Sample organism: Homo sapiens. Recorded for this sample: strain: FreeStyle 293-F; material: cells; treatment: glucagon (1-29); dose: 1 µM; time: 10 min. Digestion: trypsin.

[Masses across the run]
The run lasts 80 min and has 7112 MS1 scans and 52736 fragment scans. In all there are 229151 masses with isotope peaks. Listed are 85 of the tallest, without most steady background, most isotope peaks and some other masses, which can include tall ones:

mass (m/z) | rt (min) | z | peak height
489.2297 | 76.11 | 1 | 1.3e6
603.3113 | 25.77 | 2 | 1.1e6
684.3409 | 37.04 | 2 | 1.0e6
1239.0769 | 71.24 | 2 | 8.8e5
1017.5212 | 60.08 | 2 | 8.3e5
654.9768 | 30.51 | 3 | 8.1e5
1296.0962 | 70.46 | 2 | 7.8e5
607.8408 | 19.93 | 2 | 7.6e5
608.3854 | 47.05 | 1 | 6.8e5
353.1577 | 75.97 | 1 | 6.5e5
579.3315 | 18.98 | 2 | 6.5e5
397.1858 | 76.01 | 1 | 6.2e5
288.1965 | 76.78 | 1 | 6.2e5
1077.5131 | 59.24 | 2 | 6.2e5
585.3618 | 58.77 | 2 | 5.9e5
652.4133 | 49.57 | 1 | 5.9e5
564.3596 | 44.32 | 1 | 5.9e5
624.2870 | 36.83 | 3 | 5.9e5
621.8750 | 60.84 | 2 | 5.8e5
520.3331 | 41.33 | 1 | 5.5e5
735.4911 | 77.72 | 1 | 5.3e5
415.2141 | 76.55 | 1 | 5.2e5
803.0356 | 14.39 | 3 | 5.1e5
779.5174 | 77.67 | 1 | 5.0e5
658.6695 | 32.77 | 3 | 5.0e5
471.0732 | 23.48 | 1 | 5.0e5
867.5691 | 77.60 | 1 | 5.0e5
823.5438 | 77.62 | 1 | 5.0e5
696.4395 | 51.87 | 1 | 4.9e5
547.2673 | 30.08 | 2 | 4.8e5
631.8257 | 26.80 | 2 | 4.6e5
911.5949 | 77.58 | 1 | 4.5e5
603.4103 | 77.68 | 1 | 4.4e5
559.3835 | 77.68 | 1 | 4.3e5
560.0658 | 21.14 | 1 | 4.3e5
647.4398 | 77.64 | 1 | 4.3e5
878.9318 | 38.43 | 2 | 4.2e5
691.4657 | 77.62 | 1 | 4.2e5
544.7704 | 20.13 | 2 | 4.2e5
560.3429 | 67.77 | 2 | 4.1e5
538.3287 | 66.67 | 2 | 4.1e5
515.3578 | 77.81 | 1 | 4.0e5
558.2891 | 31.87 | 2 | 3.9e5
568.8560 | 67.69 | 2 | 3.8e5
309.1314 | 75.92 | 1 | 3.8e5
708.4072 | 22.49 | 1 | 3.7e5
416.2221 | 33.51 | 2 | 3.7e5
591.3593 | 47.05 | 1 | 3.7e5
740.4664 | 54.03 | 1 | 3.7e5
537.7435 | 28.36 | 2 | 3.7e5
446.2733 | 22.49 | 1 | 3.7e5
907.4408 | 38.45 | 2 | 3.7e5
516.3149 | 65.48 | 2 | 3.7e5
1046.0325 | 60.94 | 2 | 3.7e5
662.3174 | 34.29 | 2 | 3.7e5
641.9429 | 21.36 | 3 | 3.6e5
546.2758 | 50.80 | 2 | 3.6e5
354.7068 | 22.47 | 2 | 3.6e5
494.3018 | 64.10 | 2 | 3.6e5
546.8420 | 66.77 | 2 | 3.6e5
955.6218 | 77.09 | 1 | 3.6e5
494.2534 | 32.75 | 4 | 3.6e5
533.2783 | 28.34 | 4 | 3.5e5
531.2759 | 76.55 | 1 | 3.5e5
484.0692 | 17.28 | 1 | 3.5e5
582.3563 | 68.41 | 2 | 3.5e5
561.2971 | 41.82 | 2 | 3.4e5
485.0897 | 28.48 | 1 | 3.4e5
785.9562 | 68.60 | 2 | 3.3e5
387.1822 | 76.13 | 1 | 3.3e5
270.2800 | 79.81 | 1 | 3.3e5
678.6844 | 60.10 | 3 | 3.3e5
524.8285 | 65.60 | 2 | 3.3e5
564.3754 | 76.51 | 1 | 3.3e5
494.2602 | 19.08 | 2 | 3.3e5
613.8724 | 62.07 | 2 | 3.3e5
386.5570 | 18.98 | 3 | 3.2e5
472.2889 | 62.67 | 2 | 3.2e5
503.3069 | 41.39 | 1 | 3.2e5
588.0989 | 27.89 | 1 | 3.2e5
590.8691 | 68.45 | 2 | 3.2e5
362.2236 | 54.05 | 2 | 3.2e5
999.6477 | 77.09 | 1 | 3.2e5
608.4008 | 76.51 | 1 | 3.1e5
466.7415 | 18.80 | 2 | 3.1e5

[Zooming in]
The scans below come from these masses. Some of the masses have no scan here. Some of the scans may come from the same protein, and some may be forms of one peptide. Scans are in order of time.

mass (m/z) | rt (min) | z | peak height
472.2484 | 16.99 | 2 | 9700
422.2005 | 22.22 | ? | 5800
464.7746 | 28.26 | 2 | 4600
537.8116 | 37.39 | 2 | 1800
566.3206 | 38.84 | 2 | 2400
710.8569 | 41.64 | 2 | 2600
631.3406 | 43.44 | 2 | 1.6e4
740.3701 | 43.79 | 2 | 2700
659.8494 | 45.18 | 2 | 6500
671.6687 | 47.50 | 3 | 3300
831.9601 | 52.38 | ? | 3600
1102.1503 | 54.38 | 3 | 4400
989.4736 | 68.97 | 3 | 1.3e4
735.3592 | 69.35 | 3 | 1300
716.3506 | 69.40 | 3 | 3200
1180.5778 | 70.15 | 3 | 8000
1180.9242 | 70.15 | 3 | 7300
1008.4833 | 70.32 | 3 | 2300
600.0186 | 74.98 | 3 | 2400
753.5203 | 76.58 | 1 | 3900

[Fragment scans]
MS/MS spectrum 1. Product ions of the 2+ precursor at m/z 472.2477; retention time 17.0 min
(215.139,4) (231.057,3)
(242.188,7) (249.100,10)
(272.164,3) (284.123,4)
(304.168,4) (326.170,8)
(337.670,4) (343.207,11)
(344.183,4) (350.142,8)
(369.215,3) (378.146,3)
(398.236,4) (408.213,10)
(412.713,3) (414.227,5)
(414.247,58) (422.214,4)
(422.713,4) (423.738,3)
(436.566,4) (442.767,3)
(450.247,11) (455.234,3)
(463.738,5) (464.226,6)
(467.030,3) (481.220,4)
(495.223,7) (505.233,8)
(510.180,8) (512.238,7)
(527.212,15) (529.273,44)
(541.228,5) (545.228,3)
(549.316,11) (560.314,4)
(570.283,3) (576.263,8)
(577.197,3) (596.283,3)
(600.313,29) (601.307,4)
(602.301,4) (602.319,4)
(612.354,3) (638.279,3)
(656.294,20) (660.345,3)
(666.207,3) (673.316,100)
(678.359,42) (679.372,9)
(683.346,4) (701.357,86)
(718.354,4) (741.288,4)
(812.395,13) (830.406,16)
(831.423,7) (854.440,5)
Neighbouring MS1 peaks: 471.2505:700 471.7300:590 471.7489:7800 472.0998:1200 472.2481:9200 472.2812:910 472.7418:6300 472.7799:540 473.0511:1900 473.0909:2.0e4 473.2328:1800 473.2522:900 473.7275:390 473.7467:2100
Peak annotations: 343.207 is y3 +PAR, 414.247 is y4 +A, 529.273 is y5 +D, 600.313 is y6 +A, 701.357 is y7 +T, 830.406 is y8 +E, 344.183 is b3 +LET, 683.346 is y7-18, 812.395 is y8-18, 326.170 is b3-18, 512.238 is b5-18, 215.139 is a2, 463.738 is p-17^2, 284.123 is int(DAP)
Proposed peptide: LETADAPAR, firm
Probably mixed in: EHEVFQR, 2+, precursor 472.73. Ions: 450.247 is y3, 495.223 is b4, 549.316 is y4, 678.359 is y5

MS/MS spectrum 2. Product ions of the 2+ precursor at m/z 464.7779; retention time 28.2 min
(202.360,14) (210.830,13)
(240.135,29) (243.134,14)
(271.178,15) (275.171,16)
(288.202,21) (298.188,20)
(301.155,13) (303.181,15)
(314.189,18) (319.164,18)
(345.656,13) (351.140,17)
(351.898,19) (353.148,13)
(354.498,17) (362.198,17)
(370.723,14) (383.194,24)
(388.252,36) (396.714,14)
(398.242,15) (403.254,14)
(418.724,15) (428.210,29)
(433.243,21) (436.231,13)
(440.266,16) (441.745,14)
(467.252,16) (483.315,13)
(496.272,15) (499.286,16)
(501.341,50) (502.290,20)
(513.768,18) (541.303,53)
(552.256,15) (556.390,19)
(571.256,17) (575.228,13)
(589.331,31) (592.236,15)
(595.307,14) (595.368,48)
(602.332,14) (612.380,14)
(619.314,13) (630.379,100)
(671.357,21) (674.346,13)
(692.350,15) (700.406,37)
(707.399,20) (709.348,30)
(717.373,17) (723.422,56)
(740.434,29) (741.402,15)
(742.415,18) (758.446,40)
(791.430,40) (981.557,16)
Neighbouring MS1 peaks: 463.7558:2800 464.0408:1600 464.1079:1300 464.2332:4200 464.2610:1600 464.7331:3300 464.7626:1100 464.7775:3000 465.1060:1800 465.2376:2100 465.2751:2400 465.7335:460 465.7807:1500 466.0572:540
Peak annotations: 275.171 is y2 +QK, 388.252 is y3 +I, 501.341 is y4 +L, 630.379 is y5 +E, 758.446 is y6 +Q, 428.210 is b3 +[+57.0215]-LQE, 541.303 is b4 +L, 612.380 is y5-18, 740.434 is y6-18, 741.402 is y6-17, 370.723 is y6-18^2, 271.178 is a2
Proposed peptide: [+57.0215]-LQELIQK, good

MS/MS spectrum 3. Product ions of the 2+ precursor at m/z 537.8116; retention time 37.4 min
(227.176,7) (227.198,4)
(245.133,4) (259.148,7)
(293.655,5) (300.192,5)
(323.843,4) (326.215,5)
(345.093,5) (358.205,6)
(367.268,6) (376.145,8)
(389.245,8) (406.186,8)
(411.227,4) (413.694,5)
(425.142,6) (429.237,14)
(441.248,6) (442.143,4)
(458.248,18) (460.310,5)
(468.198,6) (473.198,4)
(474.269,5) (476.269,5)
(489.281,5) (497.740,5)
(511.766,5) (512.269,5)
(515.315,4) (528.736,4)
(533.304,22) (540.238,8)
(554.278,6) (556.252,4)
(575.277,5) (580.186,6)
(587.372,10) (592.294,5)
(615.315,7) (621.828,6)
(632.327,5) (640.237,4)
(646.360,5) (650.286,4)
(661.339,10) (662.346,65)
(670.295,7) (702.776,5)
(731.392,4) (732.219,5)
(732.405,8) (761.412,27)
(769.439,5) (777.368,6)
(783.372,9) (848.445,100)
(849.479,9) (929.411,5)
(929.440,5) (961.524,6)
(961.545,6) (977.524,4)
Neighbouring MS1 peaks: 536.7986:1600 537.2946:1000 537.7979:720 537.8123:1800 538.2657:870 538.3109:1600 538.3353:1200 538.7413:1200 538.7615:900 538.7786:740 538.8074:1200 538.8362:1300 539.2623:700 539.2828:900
Peak annotations: 389.245 is y3 +TLR, 533.304 is y5 +GS, 662.346 is y6 +E, 761.412 is y7 +V, 848.445 is y8 +S, 961.524 is y9 +L, 227.176 is b2 +LL, 300.192 is int(LSV)
Proposed peptide: LLSVEGSTLR, firm

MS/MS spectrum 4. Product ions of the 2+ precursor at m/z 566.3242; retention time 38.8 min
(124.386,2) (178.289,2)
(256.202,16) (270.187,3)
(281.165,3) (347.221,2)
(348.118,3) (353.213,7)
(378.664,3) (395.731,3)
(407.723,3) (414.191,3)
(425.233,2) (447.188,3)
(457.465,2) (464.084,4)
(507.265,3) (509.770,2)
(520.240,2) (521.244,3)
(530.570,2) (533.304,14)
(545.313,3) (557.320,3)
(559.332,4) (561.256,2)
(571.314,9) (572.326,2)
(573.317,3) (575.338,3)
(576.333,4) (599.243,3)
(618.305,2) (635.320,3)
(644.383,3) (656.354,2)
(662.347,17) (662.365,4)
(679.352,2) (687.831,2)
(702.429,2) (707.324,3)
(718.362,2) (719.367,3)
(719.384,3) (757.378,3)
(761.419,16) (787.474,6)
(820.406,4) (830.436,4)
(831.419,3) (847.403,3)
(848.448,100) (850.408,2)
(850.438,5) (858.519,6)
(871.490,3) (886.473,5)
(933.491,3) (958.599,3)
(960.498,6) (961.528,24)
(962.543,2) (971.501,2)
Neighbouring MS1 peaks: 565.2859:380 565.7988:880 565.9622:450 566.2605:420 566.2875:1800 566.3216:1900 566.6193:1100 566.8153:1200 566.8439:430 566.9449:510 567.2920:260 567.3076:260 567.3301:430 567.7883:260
Compared with scan 3, this peptide measures about 57.03 Da heavier. Shared peaks include that scan's y5, y6, y7, y8 and y9.
Peak annotations: 533.304 is y5, 662.347 is y6 +E, 761.419 is y7 +V, 848.448 is y8 +S, 961.528 is y9 +L, 656.354 is b6, 830.436 is y8-18, 831.419 is y8-17, 353.213 is b3-18, 256.202 is a2, 557.320 is p-18^2
Proposed peptide: [+57.0215]-LLSVEGSTLR, good

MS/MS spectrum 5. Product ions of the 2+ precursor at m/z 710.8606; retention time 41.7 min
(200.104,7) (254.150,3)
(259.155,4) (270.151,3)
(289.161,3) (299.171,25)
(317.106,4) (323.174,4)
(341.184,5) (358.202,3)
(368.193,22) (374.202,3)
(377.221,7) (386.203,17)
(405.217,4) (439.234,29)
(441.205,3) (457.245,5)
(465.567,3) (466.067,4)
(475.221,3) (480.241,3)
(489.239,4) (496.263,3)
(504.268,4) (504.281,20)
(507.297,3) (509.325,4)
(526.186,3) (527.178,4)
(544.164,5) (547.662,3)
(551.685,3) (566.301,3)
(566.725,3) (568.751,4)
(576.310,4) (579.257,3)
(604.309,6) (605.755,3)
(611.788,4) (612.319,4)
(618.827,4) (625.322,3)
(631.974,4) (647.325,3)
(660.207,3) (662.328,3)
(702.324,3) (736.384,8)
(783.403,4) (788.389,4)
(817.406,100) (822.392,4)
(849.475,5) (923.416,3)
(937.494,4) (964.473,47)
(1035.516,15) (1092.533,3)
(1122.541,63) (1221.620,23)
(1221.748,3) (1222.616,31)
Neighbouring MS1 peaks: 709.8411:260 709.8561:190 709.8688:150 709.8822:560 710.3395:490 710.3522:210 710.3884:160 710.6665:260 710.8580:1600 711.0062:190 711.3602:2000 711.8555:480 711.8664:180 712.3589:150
Peak annotations: 504.281 is y4, 817.406 is y7 +PTD, 964.473 is y8 +F, 1035.516 is y9 +A, 1122.541 is y10 +S, 1221.620 is y11 +V, 200.104 is b2 +[+57.0215]-AA, 299.171 is b3 +V, 386.203 is b4 +S, 457.245 is b5 +A, 604.309 is b6 +F, 368.193 is b4-18, 439.234 is b5-18, 405.217 is int(VSAF), 1222.616 is y11 isotope
Proposed peptide: [+57.0215]-AAVSAFPTDSLER, fair

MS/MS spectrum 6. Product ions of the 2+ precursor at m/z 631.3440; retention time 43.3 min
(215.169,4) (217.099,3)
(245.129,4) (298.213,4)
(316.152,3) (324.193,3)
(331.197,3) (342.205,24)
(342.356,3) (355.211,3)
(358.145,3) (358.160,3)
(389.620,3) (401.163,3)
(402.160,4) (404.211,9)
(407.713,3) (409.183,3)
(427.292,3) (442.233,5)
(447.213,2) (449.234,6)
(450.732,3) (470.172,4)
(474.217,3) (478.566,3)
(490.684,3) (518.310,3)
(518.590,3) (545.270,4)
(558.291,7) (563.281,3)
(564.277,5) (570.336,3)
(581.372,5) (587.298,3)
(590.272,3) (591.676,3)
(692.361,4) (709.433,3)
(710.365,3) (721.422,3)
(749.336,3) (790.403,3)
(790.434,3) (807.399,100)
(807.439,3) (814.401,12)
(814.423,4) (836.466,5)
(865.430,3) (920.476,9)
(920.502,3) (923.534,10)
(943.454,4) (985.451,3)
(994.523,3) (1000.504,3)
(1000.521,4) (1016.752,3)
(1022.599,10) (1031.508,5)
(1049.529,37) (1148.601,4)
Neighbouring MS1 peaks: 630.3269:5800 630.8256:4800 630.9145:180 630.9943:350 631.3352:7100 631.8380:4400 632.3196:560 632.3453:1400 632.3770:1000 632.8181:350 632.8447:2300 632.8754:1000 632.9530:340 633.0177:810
Peak annotations: 449.234 is y4, 563.281 is y5 +N, 807.399 is y7 +PF, 404.211 is y7^2, 920.476 is y8 +I, 1049.529 is y9 +E, 1148.601 is y10 +V, 342.205 is b3 +IVE, 545.270 is y5-18, 1031.508 is y9-18, 324.193 is b3-18, 245.129 is int(PF)
Proposed peptide: IVEIPFNSTNK, firm

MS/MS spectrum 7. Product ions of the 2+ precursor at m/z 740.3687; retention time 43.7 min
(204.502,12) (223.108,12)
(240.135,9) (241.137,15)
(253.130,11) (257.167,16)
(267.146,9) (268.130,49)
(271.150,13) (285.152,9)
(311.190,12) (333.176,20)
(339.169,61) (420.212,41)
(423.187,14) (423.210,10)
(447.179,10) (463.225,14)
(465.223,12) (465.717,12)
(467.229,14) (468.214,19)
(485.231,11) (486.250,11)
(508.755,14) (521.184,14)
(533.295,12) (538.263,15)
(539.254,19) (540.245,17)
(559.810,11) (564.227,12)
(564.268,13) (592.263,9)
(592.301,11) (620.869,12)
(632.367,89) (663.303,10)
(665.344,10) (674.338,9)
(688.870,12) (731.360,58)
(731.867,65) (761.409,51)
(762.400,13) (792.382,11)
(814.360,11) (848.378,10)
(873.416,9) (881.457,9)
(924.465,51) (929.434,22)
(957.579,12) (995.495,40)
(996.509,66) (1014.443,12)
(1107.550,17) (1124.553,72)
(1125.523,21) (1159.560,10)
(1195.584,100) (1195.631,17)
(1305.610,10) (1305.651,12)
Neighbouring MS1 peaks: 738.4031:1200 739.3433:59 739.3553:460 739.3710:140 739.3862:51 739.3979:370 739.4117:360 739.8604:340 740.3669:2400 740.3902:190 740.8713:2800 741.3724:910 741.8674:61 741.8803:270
Peak annotations: no ion series assigned
Proposed peptide: no peptide assigned

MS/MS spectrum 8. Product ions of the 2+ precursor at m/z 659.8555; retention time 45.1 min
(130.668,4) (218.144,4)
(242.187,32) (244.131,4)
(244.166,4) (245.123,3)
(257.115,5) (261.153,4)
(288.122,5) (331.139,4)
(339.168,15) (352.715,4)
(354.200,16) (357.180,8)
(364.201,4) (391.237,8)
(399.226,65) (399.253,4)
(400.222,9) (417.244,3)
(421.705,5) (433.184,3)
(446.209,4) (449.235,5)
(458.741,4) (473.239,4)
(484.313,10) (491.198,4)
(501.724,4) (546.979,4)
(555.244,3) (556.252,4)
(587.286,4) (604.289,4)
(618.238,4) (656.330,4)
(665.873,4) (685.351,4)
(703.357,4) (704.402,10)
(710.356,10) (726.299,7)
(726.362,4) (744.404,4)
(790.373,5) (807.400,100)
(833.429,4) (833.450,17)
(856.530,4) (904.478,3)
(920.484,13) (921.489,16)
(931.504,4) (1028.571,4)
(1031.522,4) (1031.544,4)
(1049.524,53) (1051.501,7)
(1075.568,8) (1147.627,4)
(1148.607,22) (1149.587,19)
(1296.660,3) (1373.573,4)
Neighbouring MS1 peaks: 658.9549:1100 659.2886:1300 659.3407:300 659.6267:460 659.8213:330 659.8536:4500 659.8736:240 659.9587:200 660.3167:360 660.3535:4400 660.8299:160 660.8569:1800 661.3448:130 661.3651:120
Peak annotations: no ion series assigned
Proposed peptide: unassigned

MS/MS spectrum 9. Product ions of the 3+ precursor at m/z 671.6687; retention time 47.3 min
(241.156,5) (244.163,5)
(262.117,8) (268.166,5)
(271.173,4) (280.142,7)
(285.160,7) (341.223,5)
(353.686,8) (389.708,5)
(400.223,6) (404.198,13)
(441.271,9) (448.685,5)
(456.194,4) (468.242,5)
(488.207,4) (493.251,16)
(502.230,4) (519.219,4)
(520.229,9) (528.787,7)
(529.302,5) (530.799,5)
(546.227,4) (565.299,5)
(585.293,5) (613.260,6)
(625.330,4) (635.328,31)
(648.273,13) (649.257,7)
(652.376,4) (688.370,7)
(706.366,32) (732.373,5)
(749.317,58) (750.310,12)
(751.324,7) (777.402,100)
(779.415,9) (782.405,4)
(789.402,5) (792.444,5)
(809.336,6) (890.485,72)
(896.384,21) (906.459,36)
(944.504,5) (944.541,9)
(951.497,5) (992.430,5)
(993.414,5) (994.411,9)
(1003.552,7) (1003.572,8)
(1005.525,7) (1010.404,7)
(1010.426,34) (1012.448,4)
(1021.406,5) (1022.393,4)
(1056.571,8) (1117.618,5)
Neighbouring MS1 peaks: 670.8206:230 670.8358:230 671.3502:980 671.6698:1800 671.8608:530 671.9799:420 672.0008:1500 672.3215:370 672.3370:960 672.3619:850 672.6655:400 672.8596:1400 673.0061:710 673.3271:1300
Peak annotations: 244.163 is y2 +PK, 404.198 is y3 +C[+57.0215], 519.219 is y4 +D, 648.273 is y5 +E, 749.317 is y6 +T, 896.384 is y7 +F, 1010.426 is y8 +N, 285.160 is b2 +[+57.0215]-VQ, 493.251 is b4 +AH, 635.328 is b6 +AA, 706.366 is b7 +A, 353.686 is b7^2, 777.402 is b8 +A, 890.485 is b9 +L, 1003.572 is b10 +I, 1117.618 is b11 +N, 280.142 is int(AHA)
Proposed peptide: [+57.0215]-VQAHAAAALINFTEDC[+57.0215]PK, fair; else VQAH[+57.0215]AAAALINFTEDC[+57.0215]PK, speculative
Positional isomers that this scan does not fully resolve.

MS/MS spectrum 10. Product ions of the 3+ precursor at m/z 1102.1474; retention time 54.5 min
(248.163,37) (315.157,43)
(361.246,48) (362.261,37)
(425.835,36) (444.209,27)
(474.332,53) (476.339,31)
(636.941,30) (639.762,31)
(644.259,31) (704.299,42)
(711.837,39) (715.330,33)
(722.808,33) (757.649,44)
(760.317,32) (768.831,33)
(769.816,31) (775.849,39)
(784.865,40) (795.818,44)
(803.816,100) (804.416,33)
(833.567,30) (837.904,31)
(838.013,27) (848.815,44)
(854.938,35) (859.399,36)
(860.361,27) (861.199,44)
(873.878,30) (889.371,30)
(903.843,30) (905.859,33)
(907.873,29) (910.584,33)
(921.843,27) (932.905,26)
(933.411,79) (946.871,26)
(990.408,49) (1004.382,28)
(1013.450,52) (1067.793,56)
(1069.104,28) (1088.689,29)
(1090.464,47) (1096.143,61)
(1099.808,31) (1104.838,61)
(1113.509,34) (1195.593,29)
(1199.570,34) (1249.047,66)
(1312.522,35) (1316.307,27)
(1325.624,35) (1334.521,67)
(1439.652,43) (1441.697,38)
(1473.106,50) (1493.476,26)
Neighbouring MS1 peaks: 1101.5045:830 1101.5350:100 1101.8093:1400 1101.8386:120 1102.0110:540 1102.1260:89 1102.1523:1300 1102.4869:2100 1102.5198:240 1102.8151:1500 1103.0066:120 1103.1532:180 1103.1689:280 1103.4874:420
Peak annotations: 248.163 is y2 +TK, 361.246 is y3 +L, 474.332 is y4 +I, 1195.593 is y10, 1439.652 is y12 +DE, 1013.450 is y17^2, 1249.047 is y21^2, 644.259 is b5, 639.762 is b10^2, 704.299 is b11^2 +E, 932.905 is b15^2, 990.408 is b16^2 +D, 775.849 is y13-17^2, 803.816 is b13-17^2, 860.361 is b14-17^2, 1096.143 is p-17^3, 444.209 is int(SLQD), 933.411 is b15^2 isotope
Proposed peptide: RQDEDYDEQVEESLQDEDDNDVYILTK at M+1, tentative

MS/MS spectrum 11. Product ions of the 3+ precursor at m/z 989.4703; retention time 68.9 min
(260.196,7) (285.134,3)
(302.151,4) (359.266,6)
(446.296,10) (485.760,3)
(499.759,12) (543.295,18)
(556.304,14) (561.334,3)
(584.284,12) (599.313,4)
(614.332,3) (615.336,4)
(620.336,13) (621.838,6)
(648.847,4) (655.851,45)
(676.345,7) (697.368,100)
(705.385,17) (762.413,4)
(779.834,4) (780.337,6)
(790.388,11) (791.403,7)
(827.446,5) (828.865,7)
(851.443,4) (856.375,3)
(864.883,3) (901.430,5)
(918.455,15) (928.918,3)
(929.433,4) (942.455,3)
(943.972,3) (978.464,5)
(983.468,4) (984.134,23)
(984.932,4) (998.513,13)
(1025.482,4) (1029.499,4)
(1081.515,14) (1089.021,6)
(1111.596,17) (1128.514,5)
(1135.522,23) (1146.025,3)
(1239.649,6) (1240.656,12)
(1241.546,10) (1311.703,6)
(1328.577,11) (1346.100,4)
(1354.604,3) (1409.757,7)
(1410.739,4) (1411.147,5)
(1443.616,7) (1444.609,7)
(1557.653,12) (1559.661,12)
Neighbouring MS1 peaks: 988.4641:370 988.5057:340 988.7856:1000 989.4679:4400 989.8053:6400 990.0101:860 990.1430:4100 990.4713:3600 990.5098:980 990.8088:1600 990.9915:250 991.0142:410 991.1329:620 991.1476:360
Peak annotations: 260.196 is y2 +LK, 359.266 is y3 +V, 446.296 is y4 +S, 561.334 is y5 +D, 676.345 is y6 +D, 790.388 is y7 +N, 918.455 is y8 +Q, 1081.515 is y9 +Y, 1241.546 is y10 +C[+57.0215], 1328.577 is y11 +S, 1443.616 is y12 +D, 1557.653 is y13 +N, 828.865 is y14^2 +V, 1135.522 is y20^2, 285.134 is b2 +HF, 584.284 is b5 +ADL, 697.368 is b6 +L, 851.443 is b8 +PG, 998.513 is b9 +F, 499.759 is b9^2, 1111.596 is b10 +L, 556.304 is b10^2, 1239.649 is b11 +Q, 620.336 is b11^2, 655.851 is b12^2 +A, 1409.757 is b13 +V, 705.385 is b13^2, 762.413 is b14^2 +N, 1089.021 is b19^2, 1146.025 is b20^2 +N, 901.430 is y8-17, 983.468 is p-18^3, 302.151 is int(PGF), 543.295 is int(PGFLQ), 614.332 is int(PGFLQA), 1444.609 is y12 isotope
Proposed peptide: HFADLLPGFLQAVNDSC[+57.0215]YQNDDSVLK, firm

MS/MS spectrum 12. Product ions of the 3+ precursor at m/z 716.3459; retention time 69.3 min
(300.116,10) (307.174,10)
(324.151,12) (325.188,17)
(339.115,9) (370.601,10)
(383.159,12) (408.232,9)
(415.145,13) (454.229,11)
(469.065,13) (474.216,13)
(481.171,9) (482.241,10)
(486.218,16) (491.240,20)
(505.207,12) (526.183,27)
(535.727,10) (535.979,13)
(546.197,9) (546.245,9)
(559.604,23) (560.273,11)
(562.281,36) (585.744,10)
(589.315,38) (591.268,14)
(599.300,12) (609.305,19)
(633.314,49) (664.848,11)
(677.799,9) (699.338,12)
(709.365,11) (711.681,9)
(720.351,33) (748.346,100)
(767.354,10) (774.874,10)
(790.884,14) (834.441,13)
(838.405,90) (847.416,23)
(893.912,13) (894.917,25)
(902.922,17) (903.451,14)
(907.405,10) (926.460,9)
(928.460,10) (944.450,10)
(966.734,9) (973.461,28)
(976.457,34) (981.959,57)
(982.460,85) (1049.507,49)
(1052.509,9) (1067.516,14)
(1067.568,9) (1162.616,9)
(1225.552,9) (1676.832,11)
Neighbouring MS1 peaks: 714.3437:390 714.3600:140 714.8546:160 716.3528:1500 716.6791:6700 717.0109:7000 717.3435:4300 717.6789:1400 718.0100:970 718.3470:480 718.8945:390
Peak annotations: 589.315 is y5, 720.351 is y6 +M, 1049.507 is y9 +SEI, 838.405 is y15^2, 902.922 is y16^2 +E, 981.959 is y18^2 +GT, 893.912 is y16-18^2, 325.188 is b4-18, 454.229 is b5-18, 415.145 is int(PDSD), 982.460 is y18^2 isotope
Proposed peptide: AIGTEPDSDVLSEIMHSFAK, good

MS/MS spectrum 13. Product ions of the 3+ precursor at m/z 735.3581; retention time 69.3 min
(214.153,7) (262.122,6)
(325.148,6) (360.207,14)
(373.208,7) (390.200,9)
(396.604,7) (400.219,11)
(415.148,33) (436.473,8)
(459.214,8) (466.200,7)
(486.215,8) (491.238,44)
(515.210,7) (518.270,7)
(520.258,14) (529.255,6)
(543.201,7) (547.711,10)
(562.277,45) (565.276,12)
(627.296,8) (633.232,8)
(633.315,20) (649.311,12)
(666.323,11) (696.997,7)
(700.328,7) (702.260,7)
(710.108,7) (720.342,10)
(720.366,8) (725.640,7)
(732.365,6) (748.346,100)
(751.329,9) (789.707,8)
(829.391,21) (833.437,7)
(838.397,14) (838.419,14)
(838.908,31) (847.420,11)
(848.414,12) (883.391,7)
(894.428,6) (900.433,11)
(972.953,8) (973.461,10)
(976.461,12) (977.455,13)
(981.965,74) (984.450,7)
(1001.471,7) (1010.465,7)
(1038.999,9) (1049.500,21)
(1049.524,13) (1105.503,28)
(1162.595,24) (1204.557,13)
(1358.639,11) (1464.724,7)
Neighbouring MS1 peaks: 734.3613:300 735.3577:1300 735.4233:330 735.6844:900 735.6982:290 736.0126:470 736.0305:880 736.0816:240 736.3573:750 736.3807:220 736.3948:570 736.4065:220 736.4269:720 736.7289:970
Peak annotations: 720.342 is y6, 833.437 is y7 +I, 1049.500 is y9 +SE, 1162.595 is y10 +L, 732.365 is y13^2 +SDV, 838.397 is y15^2 +PD, 981.965 is y18^2 +GTE, 400.219 is b4, 529.255 is b5 +E, 829.391 is y15-18^2, 894.428 is y16-17^2, 972.953 is y18-18^2, 973.461 is y18-17^2, 214.153 is a2, 415.148 is int(PDSD), 627.296 is int(PDSDVL)
Proposed peptide: [+57.0215]-AIGTEPDSDVLSEIMHSFAK, tentative

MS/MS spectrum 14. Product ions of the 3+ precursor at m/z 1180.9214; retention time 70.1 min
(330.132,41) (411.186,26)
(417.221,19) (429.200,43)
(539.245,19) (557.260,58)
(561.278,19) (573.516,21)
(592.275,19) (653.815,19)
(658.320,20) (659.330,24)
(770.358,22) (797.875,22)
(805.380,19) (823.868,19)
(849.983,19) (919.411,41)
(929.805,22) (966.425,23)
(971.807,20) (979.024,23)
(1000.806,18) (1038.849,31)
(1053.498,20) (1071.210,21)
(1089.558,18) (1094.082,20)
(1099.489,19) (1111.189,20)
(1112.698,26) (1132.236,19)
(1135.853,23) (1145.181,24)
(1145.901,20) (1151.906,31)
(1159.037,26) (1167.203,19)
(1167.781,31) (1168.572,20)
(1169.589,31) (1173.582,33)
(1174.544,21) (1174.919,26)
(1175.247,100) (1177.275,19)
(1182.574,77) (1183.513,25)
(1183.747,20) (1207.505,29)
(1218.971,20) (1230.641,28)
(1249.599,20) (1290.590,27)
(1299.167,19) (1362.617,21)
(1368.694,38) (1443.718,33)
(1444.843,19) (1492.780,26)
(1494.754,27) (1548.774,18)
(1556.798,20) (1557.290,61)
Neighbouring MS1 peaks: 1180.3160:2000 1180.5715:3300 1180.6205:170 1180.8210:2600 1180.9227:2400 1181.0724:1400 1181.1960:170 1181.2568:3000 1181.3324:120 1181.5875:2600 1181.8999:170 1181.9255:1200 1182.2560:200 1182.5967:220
Peak annotations: no ion series assigned
Proposed peptide: no reliable match

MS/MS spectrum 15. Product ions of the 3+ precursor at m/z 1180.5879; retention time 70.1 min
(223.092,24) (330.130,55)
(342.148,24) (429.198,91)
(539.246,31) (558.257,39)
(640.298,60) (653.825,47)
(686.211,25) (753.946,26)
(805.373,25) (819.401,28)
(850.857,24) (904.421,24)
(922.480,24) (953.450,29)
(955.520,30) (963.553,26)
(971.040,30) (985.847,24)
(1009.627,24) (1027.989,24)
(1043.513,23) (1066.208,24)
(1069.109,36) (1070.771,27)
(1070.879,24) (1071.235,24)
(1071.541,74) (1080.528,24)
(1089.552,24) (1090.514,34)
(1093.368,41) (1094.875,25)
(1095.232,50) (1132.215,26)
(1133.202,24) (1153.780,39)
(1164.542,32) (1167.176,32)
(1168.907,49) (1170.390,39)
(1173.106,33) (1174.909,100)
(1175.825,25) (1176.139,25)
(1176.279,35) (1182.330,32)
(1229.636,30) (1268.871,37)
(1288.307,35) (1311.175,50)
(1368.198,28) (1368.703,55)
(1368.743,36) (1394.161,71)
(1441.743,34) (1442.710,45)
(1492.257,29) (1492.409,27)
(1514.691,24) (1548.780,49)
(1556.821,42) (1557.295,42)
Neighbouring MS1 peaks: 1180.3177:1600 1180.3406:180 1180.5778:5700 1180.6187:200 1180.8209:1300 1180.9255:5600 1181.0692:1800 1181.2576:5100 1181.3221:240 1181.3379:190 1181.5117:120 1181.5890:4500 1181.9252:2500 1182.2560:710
Peak annotations: 922.480 is y17^2, 1173.106 is y21^2, 1229.636 is y22^2 +L, 1311.175 is y23^2 +Y, 1368.198 is y24^2 +N, 1441.743 is y25^2 +F, 1492.257 is y26^2 +T, 1070.879 is y28^3 +VQ, 330.130 is b3 +EEA, 429.198 is b4 +V, 805.373 is b7 +QTF, 539.246 is b5-18, 640.298 is b6-18, 1174.909 is p-17^3, 1368.703 is y24^2 isotope
Proposed peptide: EEAVQTFNYLC[+57.0215]DLIESNHPIVLGPNNTNLPK, good

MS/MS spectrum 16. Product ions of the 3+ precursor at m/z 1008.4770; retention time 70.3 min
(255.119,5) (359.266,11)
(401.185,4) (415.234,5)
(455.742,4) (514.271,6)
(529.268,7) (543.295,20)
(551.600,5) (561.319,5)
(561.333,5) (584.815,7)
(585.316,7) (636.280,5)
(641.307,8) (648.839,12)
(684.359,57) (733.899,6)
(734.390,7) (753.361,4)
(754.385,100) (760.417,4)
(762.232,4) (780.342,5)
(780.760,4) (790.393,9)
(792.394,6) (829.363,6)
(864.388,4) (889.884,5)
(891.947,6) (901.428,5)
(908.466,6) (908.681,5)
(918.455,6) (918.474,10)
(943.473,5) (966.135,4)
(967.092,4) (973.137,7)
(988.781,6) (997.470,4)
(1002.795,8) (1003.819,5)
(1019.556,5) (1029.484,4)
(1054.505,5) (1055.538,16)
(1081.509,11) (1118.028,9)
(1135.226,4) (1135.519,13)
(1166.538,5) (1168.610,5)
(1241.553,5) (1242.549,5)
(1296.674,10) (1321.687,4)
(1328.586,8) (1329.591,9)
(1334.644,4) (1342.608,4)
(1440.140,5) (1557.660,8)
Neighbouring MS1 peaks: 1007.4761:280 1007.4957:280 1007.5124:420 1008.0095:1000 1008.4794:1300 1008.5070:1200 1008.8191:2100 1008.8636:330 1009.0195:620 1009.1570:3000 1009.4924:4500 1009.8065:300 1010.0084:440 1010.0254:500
Peak annotations: 359.266 is y3 +VLK, 561.319 is y5 +DS, 790.393 is y7 +ND, 918.455 is y8 +Q, 1081.509 is y9 +Y, 1241.553 is y10 +C[+57.0215], 1328.586 is y11 +S, 1557.660 is y13 +ND, 864.388 is y15^2 +AV, 1135.519 is y20^2, 641.307 is b5, 754.385 is b6 +L, 908.466 is b8 +PG, 1055.538 is b9 +F, 1168.610 is b10 +L, 584.815 is b10^2, 1296.674 is b11 +Q, 648.839 is b11^2, 684.359 is b12^2 +A, 733.899 is b13^2 +V, 891.947 is b16^2 +NDS, 901.428 is y8-17, 1002.795 is p-17^3, 415.234 is int(LPGF), 543.295 is int(PGFLQ), 585.316 is b10^2 isotope, 1242.549 is y10 isotope, 1329.591 is y11 isotope
Proposed peptide: [+57.0215]-HFADLLPGFLQAVNDSC[+57.0215]YQNDDSVLK, tentative; else H[+57.0215]FADLLPGFLQAVNDSC[+57.0215]YQNDDSVLK, speculative; else HFAD[+57.0215]LLPGFLQAVNDSC[+57.0215]YQNDDSVLK, speculative
Positional isomers that this scan does not fully resolve.

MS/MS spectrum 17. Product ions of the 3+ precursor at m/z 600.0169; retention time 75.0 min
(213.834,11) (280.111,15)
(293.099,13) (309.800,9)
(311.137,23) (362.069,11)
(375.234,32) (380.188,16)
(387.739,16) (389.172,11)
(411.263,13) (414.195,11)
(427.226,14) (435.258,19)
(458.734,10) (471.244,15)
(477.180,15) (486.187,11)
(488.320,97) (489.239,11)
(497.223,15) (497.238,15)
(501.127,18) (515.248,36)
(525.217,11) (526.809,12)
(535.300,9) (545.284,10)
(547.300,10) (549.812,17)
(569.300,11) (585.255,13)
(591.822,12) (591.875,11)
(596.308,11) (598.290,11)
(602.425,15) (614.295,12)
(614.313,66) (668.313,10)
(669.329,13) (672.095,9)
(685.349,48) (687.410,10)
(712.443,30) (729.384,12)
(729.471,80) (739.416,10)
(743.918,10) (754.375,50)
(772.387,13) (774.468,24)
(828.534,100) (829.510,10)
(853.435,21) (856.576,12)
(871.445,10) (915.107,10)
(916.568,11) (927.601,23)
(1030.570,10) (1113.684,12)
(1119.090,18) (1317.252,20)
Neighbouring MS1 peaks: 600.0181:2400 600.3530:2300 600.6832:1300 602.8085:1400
Peak annotations: 375.234 is y3 +SIR, 488.320 is y4 +L, 729.471 is y6 +QL, 828.534 is y7 +V, 927.601 is y8 +V, 1113.684 is y10 +SV, 515.248 is b4, 614.313 is b5 +V, 685.349 is b6 +A, 772.387 is b7 +S, 871.445 is b8 +V, 712.443 is y6-17, 497.238 is b4-18, 596.308 is b5-18, 668.313 is b6-17, 754.375 is b7-18, 853.435 is b8-18
Proposed peptide: [+57.0215]-LNTEVASVVVQLLSIR, fair

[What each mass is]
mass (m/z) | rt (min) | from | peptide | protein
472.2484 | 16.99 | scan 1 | LETADAPAR | IRS4
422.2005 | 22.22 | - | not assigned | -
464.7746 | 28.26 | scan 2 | [+57.0215]-LQELIQK | IPO5
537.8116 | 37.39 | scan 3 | LLSVEGSTLR | MYO1C
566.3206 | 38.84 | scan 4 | [+57.0215]-LLSVEGSTLR | MYO1C
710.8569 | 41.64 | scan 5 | [+57.0215]-AAVSAFPTDSLER (uncertain) | IRS4, if the peptide is right
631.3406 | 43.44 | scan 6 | IVEIPFNSTNK | ATP1A1
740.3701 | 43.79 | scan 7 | not assigned | -
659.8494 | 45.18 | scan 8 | not assigned | -
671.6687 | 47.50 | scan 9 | [+57.0215]-VQAHAAAALINFTEDC[+57.0215]PK (uncertain) | IPO5, if the peptide is right
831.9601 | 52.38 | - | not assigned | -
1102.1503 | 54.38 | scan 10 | RQDEDYDEQVEESLQDEDDNDVYILTK at M+1 (uncertain) | IPO5, if the peptide is right
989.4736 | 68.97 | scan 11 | HFADLLPGFLQAVNDSC[+57.0215]YQNDDSVLK | IPO5
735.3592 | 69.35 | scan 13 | [+57.0215]-AIGTEPDSDVLSEIMHSFAK (only a guess) | IPO5, if the peptide is right
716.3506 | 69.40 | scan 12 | AIGTEPDSDVLSEIMHSFAK | IPO5
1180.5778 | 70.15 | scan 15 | EEAVQTFNYLC[+57.0215]DLIESNHPIVLGPNNTNLPK | IPO5
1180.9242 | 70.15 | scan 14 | not assigned | -
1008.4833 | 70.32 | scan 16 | [+57.0215]-HFADLLPGFLQAVNDSC[+57.0215]YQNDDSVLK (only a guess) | IPO5, if the peptide is right
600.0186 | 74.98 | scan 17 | [+57.0215]-LNTEVASVVVQLLSIR (uncertain) | IRS4, if the peptide is right
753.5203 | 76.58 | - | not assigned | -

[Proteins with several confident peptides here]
- Scans 2, 11, 12 and 15: 4 peptides of Importin-5 (IPO5, O00410). These scans cover residues 213-238, 497-503, 756-775 and 1007-1037 of its 1097 residues. Scans 9, 10, 13 and 16 may belong here too.